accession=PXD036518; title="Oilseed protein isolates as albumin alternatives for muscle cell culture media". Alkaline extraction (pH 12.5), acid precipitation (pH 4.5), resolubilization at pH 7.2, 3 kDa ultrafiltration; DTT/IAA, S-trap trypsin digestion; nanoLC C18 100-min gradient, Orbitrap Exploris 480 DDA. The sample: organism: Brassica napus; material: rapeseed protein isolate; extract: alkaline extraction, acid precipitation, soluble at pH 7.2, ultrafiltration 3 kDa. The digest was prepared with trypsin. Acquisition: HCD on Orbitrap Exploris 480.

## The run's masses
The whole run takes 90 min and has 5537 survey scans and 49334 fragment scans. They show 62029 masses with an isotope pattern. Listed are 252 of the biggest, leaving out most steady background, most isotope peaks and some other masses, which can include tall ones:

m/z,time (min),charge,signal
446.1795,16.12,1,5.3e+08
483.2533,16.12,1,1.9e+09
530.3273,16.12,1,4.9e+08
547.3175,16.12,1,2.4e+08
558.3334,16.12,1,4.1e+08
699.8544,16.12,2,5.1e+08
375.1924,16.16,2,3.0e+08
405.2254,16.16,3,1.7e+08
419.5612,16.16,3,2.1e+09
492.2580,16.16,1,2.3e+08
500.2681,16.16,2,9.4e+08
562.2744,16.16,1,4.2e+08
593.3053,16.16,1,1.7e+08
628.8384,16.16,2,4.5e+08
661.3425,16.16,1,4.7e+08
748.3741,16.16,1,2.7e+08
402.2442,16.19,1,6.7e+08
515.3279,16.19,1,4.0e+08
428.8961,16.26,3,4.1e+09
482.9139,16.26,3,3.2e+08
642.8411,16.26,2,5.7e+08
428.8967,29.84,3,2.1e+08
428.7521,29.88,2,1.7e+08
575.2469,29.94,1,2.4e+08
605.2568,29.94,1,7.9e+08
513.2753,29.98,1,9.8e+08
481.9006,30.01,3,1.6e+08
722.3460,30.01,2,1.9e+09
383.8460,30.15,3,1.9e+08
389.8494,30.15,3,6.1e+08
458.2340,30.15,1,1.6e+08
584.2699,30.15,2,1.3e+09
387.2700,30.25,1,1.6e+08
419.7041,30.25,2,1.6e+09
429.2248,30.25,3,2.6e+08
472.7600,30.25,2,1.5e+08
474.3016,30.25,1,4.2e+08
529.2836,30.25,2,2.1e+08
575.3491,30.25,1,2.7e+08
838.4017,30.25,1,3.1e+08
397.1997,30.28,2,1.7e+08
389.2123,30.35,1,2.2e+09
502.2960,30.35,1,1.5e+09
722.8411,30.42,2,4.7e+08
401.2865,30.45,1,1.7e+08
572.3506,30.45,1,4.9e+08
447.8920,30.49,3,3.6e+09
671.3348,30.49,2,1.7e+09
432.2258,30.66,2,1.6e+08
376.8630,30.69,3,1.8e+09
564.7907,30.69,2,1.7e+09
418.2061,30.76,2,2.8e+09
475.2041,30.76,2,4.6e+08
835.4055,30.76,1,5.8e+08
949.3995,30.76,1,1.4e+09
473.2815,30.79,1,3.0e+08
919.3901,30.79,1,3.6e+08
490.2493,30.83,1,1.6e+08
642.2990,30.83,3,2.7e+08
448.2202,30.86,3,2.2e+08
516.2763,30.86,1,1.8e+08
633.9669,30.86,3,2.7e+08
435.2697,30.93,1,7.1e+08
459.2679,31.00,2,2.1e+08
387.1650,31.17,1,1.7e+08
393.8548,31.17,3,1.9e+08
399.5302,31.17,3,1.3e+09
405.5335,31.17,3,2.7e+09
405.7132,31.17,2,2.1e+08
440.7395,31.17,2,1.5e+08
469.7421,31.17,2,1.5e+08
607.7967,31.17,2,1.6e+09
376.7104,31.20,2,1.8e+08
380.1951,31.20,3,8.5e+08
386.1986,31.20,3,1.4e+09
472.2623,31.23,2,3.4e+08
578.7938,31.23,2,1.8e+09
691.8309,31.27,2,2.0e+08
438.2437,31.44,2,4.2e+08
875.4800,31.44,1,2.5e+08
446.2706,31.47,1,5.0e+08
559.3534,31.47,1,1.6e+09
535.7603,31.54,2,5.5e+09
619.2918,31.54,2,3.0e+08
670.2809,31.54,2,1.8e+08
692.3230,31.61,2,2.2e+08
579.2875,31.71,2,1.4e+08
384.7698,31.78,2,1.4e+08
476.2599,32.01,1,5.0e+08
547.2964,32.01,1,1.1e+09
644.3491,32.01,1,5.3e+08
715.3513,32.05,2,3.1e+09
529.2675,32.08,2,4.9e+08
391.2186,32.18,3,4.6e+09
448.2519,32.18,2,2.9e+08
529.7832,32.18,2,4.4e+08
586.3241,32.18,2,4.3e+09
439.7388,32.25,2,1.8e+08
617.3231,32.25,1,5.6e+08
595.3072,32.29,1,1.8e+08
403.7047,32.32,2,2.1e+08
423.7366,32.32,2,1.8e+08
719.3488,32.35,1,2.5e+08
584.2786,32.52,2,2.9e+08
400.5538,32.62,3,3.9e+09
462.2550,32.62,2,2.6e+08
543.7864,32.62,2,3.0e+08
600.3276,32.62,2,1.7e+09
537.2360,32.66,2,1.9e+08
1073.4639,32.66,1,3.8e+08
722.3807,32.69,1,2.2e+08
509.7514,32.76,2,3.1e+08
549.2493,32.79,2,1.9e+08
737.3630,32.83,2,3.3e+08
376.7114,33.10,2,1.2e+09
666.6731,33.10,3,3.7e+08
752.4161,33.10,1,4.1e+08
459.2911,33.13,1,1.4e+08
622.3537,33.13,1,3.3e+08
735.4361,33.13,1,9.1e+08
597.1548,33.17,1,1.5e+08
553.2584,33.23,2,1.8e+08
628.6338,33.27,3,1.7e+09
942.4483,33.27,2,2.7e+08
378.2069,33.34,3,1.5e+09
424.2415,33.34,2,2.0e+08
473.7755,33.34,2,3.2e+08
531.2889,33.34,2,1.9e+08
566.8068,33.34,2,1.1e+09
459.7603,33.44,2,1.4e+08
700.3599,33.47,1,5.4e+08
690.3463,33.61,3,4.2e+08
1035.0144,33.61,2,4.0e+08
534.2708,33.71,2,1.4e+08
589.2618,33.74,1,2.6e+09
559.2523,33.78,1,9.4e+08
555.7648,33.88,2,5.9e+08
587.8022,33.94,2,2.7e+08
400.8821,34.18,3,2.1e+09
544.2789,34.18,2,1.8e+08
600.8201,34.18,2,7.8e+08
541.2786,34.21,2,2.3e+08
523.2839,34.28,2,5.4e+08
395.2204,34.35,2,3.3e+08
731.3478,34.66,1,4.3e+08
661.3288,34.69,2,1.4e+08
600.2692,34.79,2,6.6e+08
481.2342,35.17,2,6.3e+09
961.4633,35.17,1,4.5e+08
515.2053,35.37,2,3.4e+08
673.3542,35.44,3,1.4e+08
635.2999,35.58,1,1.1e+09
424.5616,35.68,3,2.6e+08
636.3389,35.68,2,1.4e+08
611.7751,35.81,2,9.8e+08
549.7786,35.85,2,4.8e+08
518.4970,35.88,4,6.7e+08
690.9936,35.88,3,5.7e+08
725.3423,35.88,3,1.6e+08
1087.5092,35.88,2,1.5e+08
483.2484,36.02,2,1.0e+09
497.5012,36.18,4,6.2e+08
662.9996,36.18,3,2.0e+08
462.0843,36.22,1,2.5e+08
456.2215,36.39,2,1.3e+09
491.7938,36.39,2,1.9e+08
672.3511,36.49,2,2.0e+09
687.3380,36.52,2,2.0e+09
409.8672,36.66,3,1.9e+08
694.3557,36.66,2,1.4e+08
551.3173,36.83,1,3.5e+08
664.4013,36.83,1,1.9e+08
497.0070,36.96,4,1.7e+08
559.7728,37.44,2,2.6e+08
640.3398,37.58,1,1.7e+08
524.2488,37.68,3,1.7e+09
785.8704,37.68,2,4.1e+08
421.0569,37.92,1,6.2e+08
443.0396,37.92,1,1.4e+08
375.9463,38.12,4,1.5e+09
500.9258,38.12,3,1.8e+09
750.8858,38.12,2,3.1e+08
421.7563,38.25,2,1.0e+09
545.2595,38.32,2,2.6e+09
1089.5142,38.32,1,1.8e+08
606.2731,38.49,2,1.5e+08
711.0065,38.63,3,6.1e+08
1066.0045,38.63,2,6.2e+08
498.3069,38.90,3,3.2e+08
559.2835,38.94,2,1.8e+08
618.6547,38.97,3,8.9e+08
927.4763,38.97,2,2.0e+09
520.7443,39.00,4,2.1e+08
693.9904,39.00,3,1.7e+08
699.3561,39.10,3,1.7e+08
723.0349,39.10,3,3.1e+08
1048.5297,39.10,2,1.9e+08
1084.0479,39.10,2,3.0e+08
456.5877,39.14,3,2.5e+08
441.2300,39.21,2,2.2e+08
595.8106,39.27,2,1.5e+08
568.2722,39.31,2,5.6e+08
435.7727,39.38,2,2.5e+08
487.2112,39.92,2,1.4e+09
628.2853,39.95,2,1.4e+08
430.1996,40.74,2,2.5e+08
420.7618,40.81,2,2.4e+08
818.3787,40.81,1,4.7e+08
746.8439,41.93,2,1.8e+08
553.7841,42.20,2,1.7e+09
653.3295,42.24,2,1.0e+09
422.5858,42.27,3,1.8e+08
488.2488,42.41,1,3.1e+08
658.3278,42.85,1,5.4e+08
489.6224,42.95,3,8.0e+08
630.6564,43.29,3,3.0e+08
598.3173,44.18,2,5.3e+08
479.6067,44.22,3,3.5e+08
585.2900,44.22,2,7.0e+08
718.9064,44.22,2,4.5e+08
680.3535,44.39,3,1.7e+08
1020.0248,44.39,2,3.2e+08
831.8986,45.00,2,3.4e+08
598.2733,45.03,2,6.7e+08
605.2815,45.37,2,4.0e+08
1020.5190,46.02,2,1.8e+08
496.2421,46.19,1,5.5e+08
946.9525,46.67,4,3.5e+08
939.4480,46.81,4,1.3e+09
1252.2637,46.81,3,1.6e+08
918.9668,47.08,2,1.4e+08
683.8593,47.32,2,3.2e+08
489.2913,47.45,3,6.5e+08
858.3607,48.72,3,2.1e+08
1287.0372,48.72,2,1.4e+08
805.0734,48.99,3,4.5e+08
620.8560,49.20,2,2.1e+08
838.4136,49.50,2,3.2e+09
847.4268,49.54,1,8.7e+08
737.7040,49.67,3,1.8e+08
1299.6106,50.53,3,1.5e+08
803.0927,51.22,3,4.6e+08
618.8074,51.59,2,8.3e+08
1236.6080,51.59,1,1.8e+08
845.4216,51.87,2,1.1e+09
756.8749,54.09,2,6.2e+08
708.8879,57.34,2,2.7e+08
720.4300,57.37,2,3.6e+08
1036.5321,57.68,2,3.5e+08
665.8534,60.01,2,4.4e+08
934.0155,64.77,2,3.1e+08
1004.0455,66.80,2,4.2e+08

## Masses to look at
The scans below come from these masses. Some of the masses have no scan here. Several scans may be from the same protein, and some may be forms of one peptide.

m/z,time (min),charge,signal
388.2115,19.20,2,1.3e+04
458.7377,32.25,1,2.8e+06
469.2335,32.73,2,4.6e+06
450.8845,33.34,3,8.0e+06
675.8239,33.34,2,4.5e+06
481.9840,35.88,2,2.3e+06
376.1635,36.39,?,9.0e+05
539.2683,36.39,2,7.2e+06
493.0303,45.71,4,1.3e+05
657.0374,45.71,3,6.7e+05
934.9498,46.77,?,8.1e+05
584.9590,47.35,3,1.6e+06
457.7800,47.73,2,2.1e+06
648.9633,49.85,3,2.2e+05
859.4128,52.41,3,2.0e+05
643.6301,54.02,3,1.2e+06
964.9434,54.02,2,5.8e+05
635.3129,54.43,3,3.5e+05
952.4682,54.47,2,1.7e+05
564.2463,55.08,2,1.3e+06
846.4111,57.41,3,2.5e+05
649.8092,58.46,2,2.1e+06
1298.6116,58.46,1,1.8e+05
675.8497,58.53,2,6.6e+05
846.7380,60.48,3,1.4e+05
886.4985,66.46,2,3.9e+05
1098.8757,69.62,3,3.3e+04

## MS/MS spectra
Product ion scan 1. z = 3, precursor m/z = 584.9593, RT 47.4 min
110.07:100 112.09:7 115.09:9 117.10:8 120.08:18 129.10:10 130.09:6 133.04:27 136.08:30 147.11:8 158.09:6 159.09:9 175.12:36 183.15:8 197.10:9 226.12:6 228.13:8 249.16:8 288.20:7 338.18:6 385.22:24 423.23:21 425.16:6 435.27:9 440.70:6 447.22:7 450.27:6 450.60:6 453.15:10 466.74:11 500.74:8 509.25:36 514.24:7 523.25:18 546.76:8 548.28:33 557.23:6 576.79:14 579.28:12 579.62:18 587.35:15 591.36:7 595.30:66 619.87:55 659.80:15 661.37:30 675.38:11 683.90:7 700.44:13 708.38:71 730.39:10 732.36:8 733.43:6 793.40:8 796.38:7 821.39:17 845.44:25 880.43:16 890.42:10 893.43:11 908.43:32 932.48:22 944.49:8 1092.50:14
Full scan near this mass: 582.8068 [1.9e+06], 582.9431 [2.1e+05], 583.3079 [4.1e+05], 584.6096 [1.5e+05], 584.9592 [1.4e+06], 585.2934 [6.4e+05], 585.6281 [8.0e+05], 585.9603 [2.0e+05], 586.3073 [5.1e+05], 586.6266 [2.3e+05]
Candidate: RIDYLC(+57.02)SHLC(+57.02)FLR (0.99)
Protein: Myrosinase (Q00326)
Labelled peaks:
mz,ion
110.07,immonium H
112.09,immonium R-NH3
120.08,immonium F
133.04,immonium C(cam)
136.08,immonium Y
158.09,y1-NH3
175.12,y1
288.20,y2
338.18,int(SHL)
385.22,b3
423.23,y6^2
435.27,y3
466.74,y7^2
514.24,b8-H2O^2
523.25,b8^2
546.76,y8^2
548.28,b4
579.28,precursor-NH3^3
579.62,precursor-NH3^3 M+1
595.30,y4
659.80,b10^2
661.37,b5
708.38,y5
793.40,a6
821.39,b6
845.44,y6
880.43,a7
890.42,b7-H2O
908.43,b7
932.48,y7
1092.50,y8

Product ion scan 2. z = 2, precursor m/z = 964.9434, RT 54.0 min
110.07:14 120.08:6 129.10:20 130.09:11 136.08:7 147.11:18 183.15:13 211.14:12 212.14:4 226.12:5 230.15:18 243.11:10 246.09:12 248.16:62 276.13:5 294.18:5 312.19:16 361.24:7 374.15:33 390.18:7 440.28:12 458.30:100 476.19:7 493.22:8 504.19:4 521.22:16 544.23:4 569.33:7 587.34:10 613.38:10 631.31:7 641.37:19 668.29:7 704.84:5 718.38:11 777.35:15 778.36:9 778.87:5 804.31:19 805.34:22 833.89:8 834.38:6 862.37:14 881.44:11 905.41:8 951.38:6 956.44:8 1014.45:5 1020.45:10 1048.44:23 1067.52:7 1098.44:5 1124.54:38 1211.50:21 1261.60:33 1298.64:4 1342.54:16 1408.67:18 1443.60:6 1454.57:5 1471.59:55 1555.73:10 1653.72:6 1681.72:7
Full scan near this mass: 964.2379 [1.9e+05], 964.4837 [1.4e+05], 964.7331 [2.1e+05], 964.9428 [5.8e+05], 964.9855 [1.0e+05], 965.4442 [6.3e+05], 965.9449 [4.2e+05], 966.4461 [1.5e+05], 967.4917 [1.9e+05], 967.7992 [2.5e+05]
Candidate: MNQFFHGWYMEPLTK (0.99)
Protein: Myrosinase (Q00326)
Labelled peaks:
mz,ion
110.07,immonium H
120.08,immonium F
129.10,y1-H2O
130.09,y1-NH3
136.08,immonium Y
147.11,y1
183.15,int(PL-CO)
211.14,int(PL)
230.15,y2-H2O
243.11,int(NQ)
246.09,b2
248.16,y2
276.13,int(QF)
294.18,int(PLT-H2O)
312.19,int(PLT)
361.24,y3
374.15,b3
390.18,int(NQF)
440.28,y4-H2O
458.30,y4
493.22,a4
504.19,b4-NH3
521.22,b4
544.23,int(HGWY)
569.33,y5-H2O
587.34,y5
631.31,y10^2
668.29,b5
704.84,y11^2
718.38,y6
777.35,a6
805.34,b6
833.89,y13-NH3^2
862.37,b7
881.44,y7
1020.45,a8
1048.44,b8
1067.52,y8
1124.54,y9
1211.50,b9
1261.60,y10
1342.54,b10
1408.67,y11
1443.60,a11
1454.57,b11-NH3
1471.59,b11
1555.73,y12
1653.72,a13
1681.72,b13

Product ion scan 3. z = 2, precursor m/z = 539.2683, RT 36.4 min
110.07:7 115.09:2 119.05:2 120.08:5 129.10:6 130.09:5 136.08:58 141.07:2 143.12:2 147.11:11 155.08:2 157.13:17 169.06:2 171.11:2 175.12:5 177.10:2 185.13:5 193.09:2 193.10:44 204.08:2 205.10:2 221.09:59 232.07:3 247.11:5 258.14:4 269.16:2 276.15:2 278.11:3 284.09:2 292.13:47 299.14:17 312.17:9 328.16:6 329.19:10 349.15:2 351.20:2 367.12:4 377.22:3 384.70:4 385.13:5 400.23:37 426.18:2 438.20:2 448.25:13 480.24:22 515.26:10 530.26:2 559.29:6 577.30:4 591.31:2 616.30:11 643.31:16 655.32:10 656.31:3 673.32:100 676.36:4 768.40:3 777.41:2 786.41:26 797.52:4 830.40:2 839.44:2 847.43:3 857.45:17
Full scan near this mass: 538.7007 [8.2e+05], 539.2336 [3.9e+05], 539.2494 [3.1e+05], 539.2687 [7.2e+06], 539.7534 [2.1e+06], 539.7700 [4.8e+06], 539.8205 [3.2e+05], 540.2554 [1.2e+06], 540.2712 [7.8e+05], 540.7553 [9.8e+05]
Candidate: GYAIGTDAPGR (0.99)
Protein: Myrosinase (Q00326)
Labelled peaks:
mz,ion
136.08,immonium Y
143.12,int(IG-CO)
155.08,int(PG)
157.13,int(AI-CO)
171.11,int(IG)
175.12,y1
185.13,int(AI)
193.10,a2
221.09,b2
292.13,b3
312.17,y3-NH3
328.16,y7-H2O^2
329.19,y3
384.70,y8-H2O^2
400.23,y4
515.26,y5
530.26,precursor-H2O^2
616.30,y6
655.32,y7-H2O
673.32,y7
768.40,y8-H2O
786.41,y8
839.44,y9-H2O
857.45,y9

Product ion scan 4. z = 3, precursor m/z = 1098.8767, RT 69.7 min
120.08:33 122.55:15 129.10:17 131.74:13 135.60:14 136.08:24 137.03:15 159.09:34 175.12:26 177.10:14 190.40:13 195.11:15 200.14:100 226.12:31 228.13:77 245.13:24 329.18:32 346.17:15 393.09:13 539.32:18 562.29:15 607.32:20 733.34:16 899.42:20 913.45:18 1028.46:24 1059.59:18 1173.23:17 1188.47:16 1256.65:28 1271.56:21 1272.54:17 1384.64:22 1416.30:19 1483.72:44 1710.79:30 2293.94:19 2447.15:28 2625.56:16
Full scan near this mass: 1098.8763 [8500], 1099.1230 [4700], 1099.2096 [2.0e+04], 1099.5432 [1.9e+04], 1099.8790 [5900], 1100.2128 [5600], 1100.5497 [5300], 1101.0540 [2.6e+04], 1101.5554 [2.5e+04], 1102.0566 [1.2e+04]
Candidate: NITPFVTLFHWDLPQTLQDEYEGFLDR (0.90)
Protein: Myrosinase (Q00326)
Labelled peaks:
mz,ion
120.08,immonium F
136.08,immonium Y
159.09,immonium W
175.12,y1
200.14,a2
226.12,int(PQ)
228.13,b2
245.13,int(PF)
329.18,b3
346.17,int(TPF)
607.32,y5
899.42,y7
1028.46,y8
1271.56,y10
1384.64,y11
1483.72,y24^2
1710.79,y14

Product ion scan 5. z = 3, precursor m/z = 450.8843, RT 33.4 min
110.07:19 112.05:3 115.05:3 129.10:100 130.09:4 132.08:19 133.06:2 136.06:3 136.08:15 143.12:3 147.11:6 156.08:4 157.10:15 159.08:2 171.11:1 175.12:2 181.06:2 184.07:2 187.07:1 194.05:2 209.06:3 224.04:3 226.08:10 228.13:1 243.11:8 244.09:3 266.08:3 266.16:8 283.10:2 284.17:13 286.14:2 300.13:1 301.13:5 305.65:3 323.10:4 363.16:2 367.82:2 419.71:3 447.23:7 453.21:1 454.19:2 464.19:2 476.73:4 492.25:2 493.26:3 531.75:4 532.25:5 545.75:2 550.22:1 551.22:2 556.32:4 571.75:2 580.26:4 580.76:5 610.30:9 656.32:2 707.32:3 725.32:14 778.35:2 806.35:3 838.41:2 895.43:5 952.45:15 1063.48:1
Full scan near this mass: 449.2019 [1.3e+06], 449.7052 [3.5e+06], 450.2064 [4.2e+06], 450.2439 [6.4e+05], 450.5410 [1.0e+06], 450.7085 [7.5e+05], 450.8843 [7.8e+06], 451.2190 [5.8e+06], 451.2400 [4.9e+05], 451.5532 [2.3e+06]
Candidate: GVNQGGLDYYHK (0.99)
Protein: Myrosinase (Q00326)
Labelled peaks:
mz,ion
110.07,immonium H
115.05,int(GG)
129.10,a2
130.09,y1-NH3
136.08,immonium Y
143.12,int(GL-CO)
147.11,y1
157.10,b2
171.11,int(GL)
228.13,int(GGL)
243.11,int(NQ)
266.16,y2-H2O
284.17,y2
286.14,int(GLD)
300.13,int(NQG)
301.13,int(YH)
305.65,y4^2
363.16,y5^2
419.71,y6^2
447.23,y3
464.19,int(YYH)
476.73,y8^2
531.75,y9-H2O^2
532.25,y9-NH3^2
610.30,y4
707.32,y5-H2O
725.32,y5
838.41,y6
895.43,y7
952.45,y8
1063.48,y9-NH3

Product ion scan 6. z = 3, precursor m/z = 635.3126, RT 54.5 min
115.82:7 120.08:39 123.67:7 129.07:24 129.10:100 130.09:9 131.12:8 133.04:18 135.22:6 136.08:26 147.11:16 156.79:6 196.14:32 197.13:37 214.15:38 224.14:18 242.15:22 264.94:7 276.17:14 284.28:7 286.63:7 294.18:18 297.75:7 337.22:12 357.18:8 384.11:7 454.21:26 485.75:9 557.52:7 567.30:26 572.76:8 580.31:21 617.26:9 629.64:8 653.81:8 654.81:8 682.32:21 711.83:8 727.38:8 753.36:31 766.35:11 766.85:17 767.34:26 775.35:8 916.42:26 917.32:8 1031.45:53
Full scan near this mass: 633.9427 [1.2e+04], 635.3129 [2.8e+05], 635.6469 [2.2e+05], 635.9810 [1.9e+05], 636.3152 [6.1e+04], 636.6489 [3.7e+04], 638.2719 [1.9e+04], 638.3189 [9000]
Candidate: QIIQDFKDYADLC(+57.02)FK (0.99)
Protein: Myrosinase (Q00326)
Labelled peaks:
mz,ion
120.08,immonium F
129.10,y1-H2O
130.09,y1-NH3
133.04,immonium C(cam)
136.08,immonium Y
147.11,y1
214.15,a2
224.14,b2-H2O
242.15,b2
276.17,y2-H2O
294.18,y2
337.22,b3-H2O
357.18,int(IQD)
454.21,y3
485.75,b8-H2O^2
567.30,y4
580.31,b5-H2O
629.64,precursor-NH3^3
653.81,y10^2
682.32,y5
727.38,b6-H2O
753.36,y6
766.35,y12-H2O^2
766.85,y12-NH3^2
767.34,y12-NH3^2 M+1
775.35,y12^2
916.42,y7
1031.45,y8

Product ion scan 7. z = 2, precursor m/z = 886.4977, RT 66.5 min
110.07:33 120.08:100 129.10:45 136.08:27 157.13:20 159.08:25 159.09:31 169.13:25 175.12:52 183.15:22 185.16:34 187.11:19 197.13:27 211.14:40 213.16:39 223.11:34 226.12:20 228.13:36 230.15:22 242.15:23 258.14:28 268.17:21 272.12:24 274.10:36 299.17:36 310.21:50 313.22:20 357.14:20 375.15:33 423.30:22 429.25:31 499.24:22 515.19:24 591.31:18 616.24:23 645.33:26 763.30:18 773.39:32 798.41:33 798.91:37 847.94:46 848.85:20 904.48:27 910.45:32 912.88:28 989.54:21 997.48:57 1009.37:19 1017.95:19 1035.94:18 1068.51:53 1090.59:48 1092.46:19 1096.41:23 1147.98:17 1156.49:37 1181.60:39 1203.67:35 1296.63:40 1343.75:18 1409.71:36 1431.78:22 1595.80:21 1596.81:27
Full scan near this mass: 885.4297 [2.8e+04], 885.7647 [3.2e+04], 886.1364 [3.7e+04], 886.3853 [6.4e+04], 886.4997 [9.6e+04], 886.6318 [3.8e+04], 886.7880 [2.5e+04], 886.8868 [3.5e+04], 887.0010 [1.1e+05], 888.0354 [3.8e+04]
Candidate: ALGVDILTGFGSVLGPQK (0.85); else something unlisted (0.15)
Protein: GATA-type domain-containing protein (HID58_011426, A0ABQ8DY77)
Labelled peaks:
mz,ion
120.08,immonium F
129.10,y1-H2O
157.13,a2
242.15,b3
258.14,y2-NH3
429.25,y4
989.54,y10
1090.59,y11
1203.67,y12
1343.75,b14
1431.78,y14

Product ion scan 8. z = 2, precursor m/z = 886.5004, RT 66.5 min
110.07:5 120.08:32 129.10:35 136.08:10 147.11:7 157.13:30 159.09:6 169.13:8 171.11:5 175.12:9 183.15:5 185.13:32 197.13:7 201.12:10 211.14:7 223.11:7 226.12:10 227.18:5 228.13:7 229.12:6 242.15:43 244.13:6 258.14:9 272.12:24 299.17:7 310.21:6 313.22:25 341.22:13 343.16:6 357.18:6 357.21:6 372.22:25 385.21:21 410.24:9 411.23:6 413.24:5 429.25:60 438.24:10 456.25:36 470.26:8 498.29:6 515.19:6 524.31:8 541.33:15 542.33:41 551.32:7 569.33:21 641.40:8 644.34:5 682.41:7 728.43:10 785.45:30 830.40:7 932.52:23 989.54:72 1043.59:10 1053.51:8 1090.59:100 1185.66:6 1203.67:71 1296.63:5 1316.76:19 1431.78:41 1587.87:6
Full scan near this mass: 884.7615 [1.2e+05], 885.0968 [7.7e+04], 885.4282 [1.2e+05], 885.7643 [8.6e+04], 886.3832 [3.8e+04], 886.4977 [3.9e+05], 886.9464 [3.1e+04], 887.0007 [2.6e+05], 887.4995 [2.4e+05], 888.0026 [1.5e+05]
The same precursor as scan 7 and at about the same time. Shared peaks include that scan's b3, y4, y10, y11, y12 and y14.
Candidate: ALGVDILTGFGSVLGPQK (0.99)
Protein: GATA-type domain-containing protein (HID58_011426, A0ABQ8DY77)
Labelled peaks:
mz,ion
120.08,immonium F
129.10,y1-H2O
147.11,y1
157.13,a2
171.11,int(LG)
185.13,b2
201.12,int(DI-CO)
226.12,int(PQ)
227.18,int(IL)
229.12,int(DI)
242.15,b3
244.13,int(GSV)
258.14,y2-NH3
272.12,int(GVD)
313.22,a4
341.22,b4
357.21,int(GSVL)
372.22,y3
385.21,int(LGVD)
429.25,y4
438.24,b5-H2O
456.25,b5
541.33,a6
542.33,y5
551.32,b6-H2O
569.33,b6
641.40,y6
682.41,b7
728.43,y7
785.45,y8
932.52,y9
989.54,y10
1090.59,y11
1185.66,y12-H2O
1203.67,y12
1316.76,y13
1431.78,y14
1587.87,y16

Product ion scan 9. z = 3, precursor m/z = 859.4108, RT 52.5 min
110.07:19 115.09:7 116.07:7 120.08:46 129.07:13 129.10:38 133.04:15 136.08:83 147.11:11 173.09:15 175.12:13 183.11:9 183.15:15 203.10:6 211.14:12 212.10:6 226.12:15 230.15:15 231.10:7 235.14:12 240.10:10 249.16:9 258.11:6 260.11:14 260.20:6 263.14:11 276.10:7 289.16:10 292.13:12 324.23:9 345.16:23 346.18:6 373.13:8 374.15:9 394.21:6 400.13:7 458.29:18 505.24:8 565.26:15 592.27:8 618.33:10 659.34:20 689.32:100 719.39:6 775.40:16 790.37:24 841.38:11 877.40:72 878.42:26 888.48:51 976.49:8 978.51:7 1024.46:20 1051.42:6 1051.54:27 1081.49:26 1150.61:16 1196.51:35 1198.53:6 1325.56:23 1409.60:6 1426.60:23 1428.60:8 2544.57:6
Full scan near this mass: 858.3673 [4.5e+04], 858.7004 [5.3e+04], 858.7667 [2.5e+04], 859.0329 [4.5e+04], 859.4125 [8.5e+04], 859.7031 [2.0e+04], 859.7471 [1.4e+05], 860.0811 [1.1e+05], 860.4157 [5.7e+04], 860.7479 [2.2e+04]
Candidate: TKYGDPLIYVTEN(+0.98)GFSTPSSENR (0.99)
Protein: Myrosinase (Q00326)
Labelled peaks:
mz,ion
120.08,immonium F
136.08,immonium Y
175.12,y1
183.15,int(PL-CO)
203.10,int(TE-CO)
211.14,int(PL)
230.15,b2
231.10,int(TE)
235.14,int(YV-CO)
263.14,int(YV)
289.16,y2
292.13,int(GFS)
324.23,int(PLI)
345.16,y6^2
505.24,y4
565.26,b5
592.27,y5
689.32,y6
775.40,b7
790.37,y7
877.40,y8
888.48,b8
1024.46,y9
1051.54,b9
1081.49,y10
1150.61,b10
1196.51,y11
1325.56,y12
1426.60,y13

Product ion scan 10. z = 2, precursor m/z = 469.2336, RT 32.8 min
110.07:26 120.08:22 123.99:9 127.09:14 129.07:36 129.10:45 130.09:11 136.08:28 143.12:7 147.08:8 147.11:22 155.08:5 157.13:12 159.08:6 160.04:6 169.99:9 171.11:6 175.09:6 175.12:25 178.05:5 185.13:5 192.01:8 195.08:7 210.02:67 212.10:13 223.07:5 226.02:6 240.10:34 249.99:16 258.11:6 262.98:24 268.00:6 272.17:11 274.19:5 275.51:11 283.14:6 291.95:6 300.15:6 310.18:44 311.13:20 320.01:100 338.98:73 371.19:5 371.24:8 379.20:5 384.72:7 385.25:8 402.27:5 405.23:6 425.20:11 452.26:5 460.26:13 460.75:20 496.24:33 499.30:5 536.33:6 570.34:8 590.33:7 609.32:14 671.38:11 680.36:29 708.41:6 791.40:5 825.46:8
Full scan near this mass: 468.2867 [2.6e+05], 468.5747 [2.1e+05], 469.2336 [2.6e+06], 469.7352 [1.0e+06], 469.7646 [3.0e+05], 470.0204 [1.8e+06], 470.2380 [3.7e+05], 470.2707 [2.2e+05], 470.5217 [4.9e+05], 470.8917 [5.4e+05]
Candidate: EQAIADYK (0.99)
Protein: Myrosinase (Q00326)
Labelled peaks:
mz,ion
129.10,y1-H2O
130.09,y1-NH3
136.08,immonium Y
147.11,y1
240.10,b2-H2O
258.11,b2
300.15,int(IAD)
310.18,y2
311.13,b3-H2O
371.19,int(AIAD)
425.20,y3
496.24,y4
609.32,y5
680.36,y6
791.40,y7-NH3
Another precursor seems to contribute: LGPTAQPVR (2+, m/z 469.77): b2 171.11, y1 175.12, y2 274.19, y3 371.24, y4 499.30, y5 570.34, y6 671.38, y8 825.46

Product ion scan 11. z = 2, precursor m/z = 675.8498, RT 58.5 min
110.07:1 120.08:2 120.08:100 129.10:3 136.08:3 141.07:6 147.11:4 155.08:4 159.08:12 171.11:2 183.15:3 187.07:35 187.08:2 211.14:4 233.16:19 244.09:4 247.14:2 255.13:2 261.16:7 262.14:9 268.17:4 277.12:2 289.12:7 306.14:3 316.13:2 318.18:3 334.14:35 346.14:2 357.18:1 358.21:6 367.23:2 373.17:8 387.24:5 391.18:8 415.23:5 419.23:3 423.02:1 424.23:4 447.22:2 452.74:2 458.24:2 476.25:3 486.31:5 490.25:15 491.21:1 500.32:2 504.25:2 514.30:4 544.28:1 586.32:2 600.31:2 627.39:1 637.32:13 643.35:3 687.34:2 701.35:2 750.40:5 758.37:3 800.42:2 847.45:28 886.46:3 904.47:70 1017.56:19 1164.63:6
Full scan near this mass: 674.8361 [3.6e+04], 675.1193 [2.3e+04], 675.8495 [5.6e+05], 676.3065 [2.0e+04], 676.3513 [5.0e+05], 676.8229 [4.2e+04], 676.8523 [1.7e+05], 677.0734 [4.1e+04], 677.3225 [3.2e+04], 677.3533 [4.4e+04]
Candidate: GEFLGPLFVEDK (0.99)
Protein: Myrosinase (Q00326)
Labelled peaks:
mz,ion
120.08,immonium F
129.10,y1-H2O
147.11,y1
155.08,int(GP)
159.08,a2
171.11,int(LG)
183.15,int(PL-CO)
187.07,b2
211.14,int(PL)
233.16,int(FL-CO)
247.14,int(FV)
261.16,int(FL)
262.14,y2
268.17,int(LGP)
277.12,int(EF)
306.14,a3
316.13,b3-H2O
318.18,int(FLG)
334.14,b3
358.21,int(PLF)
373.17,y3-H2O
391.18,y3
415.23,int(FLGP)
419.23,a4
424.23,y7^2
447.22,b4
452.74,y8^2
476.25,a5
490.25,y4
491.21,int(FVED)
504.25,b5
586.32,int(PLFVE)
637.32,y5
701.35,int(PLFVED)
750.40,y6
847.45,y7
886.46,y8-H2O
904.47,y8
1017.56,y9
1164.63,y10

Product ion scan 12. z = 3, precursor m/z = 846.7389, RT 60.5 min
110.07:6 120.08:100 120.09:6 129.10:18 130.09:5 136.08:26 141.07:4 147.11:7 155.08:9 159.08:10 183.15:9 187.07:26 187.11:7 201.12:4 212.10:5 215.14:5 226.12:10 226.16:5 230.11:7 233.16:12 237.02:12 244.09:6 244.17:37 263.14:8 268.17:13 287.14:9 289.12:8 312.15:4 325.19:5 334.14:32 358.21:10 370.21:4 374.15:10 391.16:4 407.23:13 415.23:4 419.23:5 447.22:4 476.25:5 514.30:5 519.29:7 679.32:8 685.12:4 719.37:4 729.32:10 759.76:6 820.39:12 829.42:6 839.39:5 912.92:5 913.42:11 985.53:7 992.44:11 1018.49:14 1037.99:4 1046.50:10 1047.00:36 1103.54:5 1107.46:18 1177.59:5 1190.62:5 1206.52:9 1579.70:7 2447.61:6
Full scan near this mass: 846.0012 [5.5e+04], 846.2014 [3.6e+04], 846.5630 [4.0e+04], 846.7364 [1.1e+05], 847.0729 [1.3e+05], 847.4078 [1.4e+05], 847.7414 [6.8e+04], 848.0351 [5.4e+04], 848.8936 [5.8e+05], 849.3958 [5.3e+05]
Against scan 11, the neutral mass is about 1187.51 Da heavier. The peaks in common include that scan's b2, b3, b4 and y1. Moved by the same mass, divided by the ion's charge: that scan's y8^2 to 1046.50 (y18^2 here).
Candidate: GEFLGPLFVEDKVN(+0.98)GN(+0.98)SYYYPK (0.99)
Protein: Myrosinase (Q00326)
Labelled peaks:
mz,ion
120.08,immonium F
129.10,y1-H2O
130.09,y1-NH3
136.08,immonium Y
147.11,y1
155.08,int(GP)
159.08,a2
187.07,b2
226.16,y2-H2O
244.17,y2
268.17,int(LGP)
334.14,b3
358.21,int(PLF)
407.23,y3
415.23,int(FLGP)
419.23,a4
447.22,b4
820.39,y6
839.39,y14^2
912.92,y15^2
992.44,y8
1037.99,y18-NH3^2
1046.50,y18^2
1107.46,y9

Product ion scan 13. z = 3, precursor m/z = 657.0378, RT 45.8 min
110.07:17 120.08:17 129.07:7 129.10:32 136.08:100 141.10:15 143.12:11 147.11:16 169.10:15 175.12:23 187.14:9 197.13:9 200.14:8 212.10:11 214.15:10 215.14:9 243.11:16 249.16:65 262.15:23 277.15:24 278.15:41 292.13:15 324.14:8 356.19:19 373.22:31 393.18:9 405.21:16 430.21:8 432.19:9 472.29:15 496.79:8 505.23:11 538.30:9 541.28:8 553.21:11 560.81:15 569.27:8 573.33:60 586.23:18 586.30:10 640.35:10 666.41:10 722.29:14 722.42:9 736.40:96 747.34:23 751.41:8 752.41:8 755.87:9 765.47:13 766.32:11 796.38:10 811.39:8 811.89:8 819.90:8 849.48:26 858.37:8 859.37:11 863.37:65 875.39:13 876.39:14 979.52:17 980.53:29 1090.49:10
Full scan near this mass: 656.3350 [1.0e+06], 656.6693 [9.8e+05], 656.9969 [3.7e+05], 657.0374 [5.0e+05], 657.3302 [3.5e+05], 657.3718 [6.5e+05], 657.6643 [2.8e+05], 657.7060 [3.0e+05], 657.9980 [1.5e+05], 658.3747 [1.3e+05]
Candidate: VKHWITINQLYTVPTR (0.90)
Protein: Myrosinase (Q00326)
Labelled peaks:
mz,ion
110.07,immonium H
136.08,immonium Y
175.12,y1
356.19,y3-NH3
373.22,y3
405.21,int(QLY)
472.29,y4
496.79,b8^2
560.81,b9^2
573.33,y5
736.40,y6
849.48,y7

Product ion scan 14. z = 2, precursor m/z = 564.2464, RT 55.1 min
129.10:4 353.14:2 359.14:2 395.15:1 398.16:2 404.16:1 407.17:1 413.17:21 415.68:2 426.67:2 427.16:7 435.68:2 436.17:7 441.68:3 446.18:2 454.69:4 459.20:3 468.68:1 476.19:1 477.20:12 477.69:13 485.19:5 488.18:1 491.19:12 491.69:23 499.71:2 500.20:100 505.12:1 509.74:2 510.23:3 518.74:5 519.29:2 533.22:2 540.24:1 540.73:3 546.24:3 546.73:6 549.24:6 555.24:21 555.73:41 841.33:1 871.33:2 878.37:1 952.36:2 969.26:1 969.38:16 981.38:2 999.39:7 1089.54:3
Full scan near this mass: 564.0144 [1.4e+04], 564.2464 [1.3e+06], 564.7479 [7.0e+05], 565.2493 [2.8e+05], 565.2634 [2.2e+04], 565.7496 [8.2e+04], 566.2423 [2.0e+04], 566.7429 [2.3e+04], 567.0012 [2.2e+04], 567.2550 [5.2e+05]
Candidate: unknown

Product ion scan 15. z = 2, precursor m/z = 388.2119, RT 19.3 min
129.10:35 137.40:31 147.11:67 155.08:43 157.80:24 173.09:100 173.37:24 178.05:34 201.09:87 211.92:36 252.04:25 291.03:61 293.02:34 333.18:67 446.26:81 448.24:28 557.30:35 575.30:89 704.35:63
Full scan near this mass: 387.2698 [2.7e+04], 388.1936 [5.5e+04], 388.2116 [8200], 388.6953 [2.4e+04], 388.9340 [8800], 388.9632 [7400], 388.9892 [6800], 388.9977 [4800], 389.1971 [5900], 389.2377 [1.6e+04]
Candidate: none found

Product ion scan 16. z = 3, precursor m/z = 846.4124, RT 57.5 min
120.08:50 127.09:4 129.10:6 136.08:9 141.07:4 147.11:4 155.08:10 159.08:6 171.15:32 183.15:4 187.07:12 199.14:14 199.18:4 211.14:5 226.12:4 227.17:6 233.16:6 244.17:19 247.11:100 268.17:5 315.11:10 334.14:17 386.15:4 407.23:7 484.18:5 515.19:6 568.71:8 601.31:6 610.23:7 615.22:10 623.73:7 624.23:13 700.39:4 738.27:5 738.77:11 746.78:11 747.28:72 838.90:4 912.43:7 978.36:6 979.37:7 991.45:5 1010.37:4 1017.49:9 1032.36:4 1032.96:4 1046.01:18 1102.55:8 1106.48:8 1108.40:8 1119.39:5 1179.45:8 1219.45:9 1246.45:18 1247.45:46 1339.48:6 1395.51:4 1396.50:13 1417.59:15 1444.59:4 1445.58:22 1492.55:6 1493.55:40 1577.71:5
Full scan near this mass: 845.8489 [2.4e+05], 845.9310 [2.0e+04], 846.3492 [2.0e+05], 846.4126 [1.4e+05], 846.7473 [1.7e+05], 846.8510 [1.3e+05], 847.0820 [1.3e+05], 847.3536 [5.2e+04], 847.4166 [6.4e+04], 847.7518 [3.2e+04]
Against scan 12, the neutral mass is about 0.98 Da lighter. Shared peaks include that scan's b2, b3, y1, y2 and y3. Moved by the same mass, divided by the ion's charge: that scan's y8 to 991.45, y9 to 1106.48, y14^2 to 838.90, y15^2 to 912.43, y18^2 to 1046.01.
Candidate: GEFLGPLFVEDKVN(+0.98)GNSYYYPK (0.98)
Protein: Myrosinase (Q00326)
Labelled peaks:
mz,ion
120.08,immonium F
129.10,y1-H2O
136.08,immonium Y
147.11,y1
159.08,a2
187.07,b2
244.17,y2
268.17,int(LGP)
334.14,b3
407.23,y3
838.90,y14^2
912.43,y15^2
991.45,y8
1017.49,y17^2
1046.01,y18^2
1102.55,y19^2
1106.48,y9
1577.71,y13

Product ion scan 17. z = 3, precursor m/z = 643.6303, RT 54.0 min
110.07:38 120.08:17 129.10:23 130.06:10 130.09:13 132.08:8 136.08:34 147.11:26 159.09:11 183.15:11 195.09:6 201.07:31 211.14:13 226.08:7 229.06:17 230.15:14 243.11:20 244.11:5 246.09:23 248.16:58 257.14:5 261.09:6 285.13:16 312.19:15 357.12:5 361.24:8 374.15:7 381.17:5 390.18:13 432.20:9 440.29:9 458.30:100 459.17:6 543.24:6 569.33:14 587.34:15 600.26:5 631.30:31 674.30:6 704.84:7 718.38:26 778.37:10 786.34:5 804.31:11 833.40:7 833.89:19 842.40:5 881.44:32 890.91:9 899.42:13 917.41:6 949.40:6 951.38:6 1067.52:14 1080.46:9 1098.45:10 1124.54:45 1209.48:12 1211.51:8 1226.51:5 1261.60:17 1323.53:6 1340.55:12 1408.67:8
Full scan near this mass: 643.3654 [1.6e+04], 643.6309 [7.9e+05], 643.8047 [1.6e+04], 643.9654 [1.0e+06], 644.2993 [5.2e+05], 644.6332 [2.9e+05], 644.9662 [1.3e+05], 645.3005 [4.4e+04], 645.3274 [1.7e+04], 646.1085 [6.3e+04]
Same neutral mass as scan 2, in a different charge state and at about the same time. Shared peaks include scan 2's y6, y7, y8, y9, y10, y10^2, y11 and y11^2.
Candidate: MNQFFHGWYMEPLTK (0.99)
Protein: Myrosinase (Q00326)
Labelled peaks:
mz,ion
110.07,immonium H
120.08,immonium F
129.10,y1-H2O
130.09,y1-NH3
136.08,immonium Y
147.11,y1
159.09,immonium W
183.15,int(PL-CO)
195.09,int(HG)
211.14,int(PL)
229.06,b2-NH3
230.15,y2-H2O
243.11,int(NQ)
244.11,int(GW)
246.09,b2
248.16,y2
257.14,int(FH-CO)
261.09,int(ME)
285.13,int(FH)
312.19,int(PLT)
357.12,b3-NH3
361.24,y3
374.15,b3
381.17,int(HGW)
390.18,int(NQF)
432.20,int(FFH)
440.29,y4-H2O
458.30,y4
569.33,y5-H2O
587.34,y5
631.30,y10^2
704.84,y11^2
718.38,y6
778.37,y12^2
833.40,y13-H2O^2
833.89,y13-NH3^2
842.40,y13^2
881.44,y7
890.91,y14-NH3^2
899.42,y14^2
1067.52,y8
1124.54,y9
1211.51,b9
1261.60,y10
1408.67,y11

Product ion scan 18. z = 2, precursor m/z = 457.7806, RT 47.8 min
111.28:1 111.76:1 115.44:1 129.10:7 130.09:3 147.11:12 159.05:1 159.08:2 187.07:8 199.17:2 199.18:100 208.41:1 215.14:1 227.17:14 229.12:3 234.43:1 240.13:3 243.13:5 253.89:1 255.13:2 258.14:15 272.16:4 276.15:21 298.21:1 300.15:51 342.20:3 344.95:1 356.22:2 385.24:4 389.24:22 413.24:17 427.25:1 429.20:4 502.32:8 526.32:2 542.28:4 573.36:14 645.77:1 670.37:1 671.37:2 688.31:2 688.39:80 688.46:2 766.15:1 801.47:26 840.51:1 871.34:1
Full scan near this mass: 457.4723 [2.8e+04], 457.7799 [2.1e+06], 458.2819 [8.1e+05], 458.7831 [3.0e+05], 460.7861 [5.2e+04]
Candidate: LIDALLEK (0.50); else LLDALLEK (0.50)
The sequence fits with Ile and with Leu.
Protein: Myrosinase (Q00326)
Labelled peaks, taking the likeliest candidate:
mz,ion
129.10,y1-H2O
130.09,y1-NH3
147.11,y1
159.08,int(DA-CO)
187.07,int(DA)
199.18,a2
215.14,int(LE-CO)
227.17,b2
229.12,int(ID)
243.13,int(LE)
258.14,y2-H2O
276.15,y2
298.21,int(ALL)
300.15,int(IDA)
342.20,b3
356.22,int(LLE)
385.24,a4
389.24,y3
413.24,b4
427.25,int(ALLE)
502.32,y4
526.32,b5
573.36,y5
670.37,y6-H2O
688.39,y6
801.47,y7

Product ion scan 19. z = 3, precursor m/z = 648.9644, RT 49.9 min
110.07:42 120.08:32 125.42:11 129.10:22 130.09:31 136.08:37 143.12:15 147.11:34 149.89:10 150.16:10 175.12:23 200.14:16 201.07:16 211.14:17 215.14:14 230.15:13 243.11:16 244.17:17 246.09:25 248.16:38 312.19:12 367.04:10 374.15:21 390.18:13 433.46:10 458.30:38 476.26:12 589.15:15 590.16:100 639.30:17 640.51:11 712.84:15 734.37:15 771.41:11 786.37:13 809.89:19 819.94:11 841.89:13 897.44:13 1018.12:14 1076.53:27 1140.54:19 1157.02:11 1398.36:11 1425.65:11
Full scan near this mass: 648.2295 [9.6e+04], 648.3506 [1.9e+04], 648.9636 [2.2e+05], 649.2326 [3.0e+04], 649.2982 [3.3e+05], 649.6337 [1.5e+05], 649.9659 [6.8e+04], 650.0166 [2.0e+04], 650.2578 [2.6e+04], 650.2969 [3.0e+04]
Compared with scan 2, this peptide measures about 16.00 Da heavier. The peaks in common include that scan's b2, b3, y1, y2 and y4. Moved by the same mass, divided by the ion's charge: that scan's y6 to 734.37, y7 to 897.44, y9 to 1140.54, y10^2 to 639.30, y11^2 to 712.84.
Candidate: MNQFFHGWYM(+15.99)EPLTK (0.99)
Protein: Myrosinase (Q00326)
Labelled peaks:
mz,ion
110.07,immonium H
120.08,immonium F
129.10,y1-H2O
130.09,y1-NH3
136.08,immonium Y
147.11,y1
211.14,int(PL)
215.14,int(LT)
230.15,y2-H2O
243.11,int(NQ)
246.09,b2
248.16,y2
312.19,int(PLT)
374.15,b3
390.18,int(NQF)
458.30,y4
639.30,y10^2
712.84,y11^2
734.37,y6
786.37,y12^2
841.89,y13-NH3^2
897.44,y7
1140.54,y9

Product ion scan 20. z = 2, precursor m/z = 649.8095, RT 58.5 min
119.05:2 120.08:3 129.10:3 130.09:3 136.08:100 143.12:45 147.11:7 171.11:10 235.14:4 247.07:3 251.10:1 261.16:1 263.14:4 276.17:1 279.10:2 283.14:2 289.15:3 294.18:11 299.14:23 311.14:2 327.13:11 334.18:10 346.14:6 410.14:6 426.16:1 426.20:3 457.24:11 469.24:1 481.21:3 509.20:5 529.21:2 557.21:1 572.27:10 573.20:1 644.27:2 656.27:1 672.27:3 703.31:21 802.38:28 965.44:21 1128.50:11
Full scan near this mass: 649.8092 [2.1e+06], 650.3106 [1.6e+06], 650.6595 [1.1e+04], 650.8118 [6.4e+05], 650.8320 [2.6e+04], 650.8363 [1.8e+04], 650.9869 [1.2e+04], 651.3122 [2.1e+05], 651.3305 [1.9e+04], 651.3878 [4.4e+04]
Candidate: GIYYVMDYFK (0.99)
Protein: Myrosinase (Q00326)
Labelled peaks:
mz,ion
120.08,immonium F
129.10,y1-H2O
130.09,y1-NH3
136.08,immonium Y
143.12,a2
147.11,y1
171.11,b2
235.14,int(YV-CO)
247.07,int(MD)
251.10,int(DY-CO)
263.14,int(YV)
276.17,y2-H2O
279.10,int(DY)
283.14,int(YF-CO)
294.18,y2
299.14,int(YY-CO)
311.14,int(YF)
327.13,int(YY)
334.18,b3
346.14,int(VMD)
410.14,int(MDY)
426.16,int(DYF)
426.20,int(YYV)
457.24,y3
509.20,int(YVMD)
557.21,int(MDYF)
572.27,y4
703.31,y5
802.38,y6
965.44,y7
1128.50,y8

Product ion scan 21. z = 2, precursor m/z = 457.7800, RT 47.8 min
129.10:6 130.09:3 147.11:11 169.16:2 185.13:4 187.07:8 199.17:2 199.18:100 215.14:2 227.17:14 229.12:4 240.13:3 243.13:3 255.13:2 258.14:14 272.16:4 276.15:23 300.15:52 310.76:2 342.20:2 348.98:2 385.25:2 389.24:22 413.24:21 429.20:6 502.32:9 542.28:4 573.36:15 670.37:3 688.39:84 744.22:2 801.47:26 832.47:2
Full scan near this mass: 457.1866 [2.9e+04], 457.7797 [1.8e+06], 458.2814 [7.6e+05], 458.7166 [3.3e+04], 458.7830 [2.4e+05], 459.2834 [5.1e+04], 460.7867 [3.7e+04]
Candidate: LIDALLEK (0.50); else LLDALLEK (0.50)
The sequence fits with Ile and with Leu.
Protein: Myrosinase (Q00326)
Labelled peaks, taking the likeliest candidate:
mz,ion
129.10,y1-H2O
130.09,y1-NH3
147.11,y1
185.13,int(AL)
187.07,int(DA)
199.18,a2
215.14,int(LE-CO)
227.17,b2
229.12,int(ID)
243.13,int(LE)
258.14,y2-H2O
276.15,y2
300.15,int(IDA)
342.20,b3
385.25,a4
389.24,y3
413.24,b4
502.32,y4
573.36,y5
670.37,y6-H2O
688.39,y6
801.47,y7

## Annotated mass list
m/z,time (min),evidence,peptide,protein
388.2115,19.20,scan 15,unknown,-
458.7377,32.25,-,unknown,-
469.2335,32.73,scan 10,EQAIADYK,Myrosinase (Q00326)
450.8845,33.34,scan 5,GVNQGGLDYYHK,Myrosinase (Q00326)
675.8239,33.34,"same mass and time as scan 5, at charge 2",GVNQGGLDYYHK,Myrosinase (Q00326)
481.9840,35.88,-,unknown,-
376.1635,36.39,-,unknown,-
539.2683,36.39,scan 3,GYAIGTDAPGR,Myrosinase (Q00326)
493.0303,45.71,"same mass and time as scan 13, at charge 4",VKHWITINQLYTVPTR,Myrosinase (Q00326)
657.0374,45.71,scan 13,VKHWITINQLYTVPTR,Myrosinase (Q00326)
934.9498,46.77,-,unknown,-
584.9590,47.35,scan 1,RIDYLC(+57.02)SHLC(+57.02)FLR,Myrosinase (Q00326)
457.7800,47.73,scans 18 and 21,LIDALLEK (I or L uncertain),Myrosinase (Q00326)
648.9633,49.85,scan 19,MNQFFHGWYM(+15.99)EPLTK,Myrosinase (Q00326)
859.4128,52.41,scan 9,TKYGDPLIYVTEN(+0.98)GFSTPSSENR,Myrosinase (Q00326)
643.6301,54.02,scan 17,MNQFFHGWYMEPLTK,Myrosinase (Q00326)
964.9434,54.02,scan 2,MNQFFHGWYMEPLTK,Myrosinase (Q00326)
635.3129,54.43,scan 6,QIIQDFKDYADLC(+57.02)FK,Myrosinase (Q00326)
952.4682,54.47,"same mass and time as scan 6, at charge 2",QIIQDFKDYADLC(+57.02)FK,Myrosinase (Q00326)
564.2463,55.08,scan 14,unknown,-
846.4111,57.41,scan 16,GEFLGPLFVEDKVN(+0.98)GNSYYYPK,Myrosinase (Q00326)
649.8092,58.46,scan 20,GIYYVMDYFK,Myrosinase (Q00326)
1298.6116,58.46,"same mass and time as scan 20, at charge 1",GIYYVMDYFK,Myrosinase (Q00326)
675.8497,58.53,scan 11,GEFLGPLFVEDK,Myrosinase (Q00326)
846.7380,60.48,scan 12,GEFLGPLFVEDKVN(+0.98)GN(+0.98)SYYYPK,Myrosinase (Q00326)
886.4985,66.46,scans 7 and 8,ALGVDILTGFGSVLGPQK,GATA-type domain-containing protein (A0ABQ8DY77)
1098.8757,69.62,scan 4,NITPFVTLFHWDLPQTLQDEYEGFLDR,Myrosinase (Q00326)

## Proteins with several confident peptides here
- Scans 1, 2, 3, 4, 5, 6, 9, 10, 11, 12, 13, 16, 17, 18, 19, 20 and 21: 13 peptides of Myrosinase (Q00326). These scans cover residues 132-193, 199-225, 300-314 and 386-461 of its 548 residues.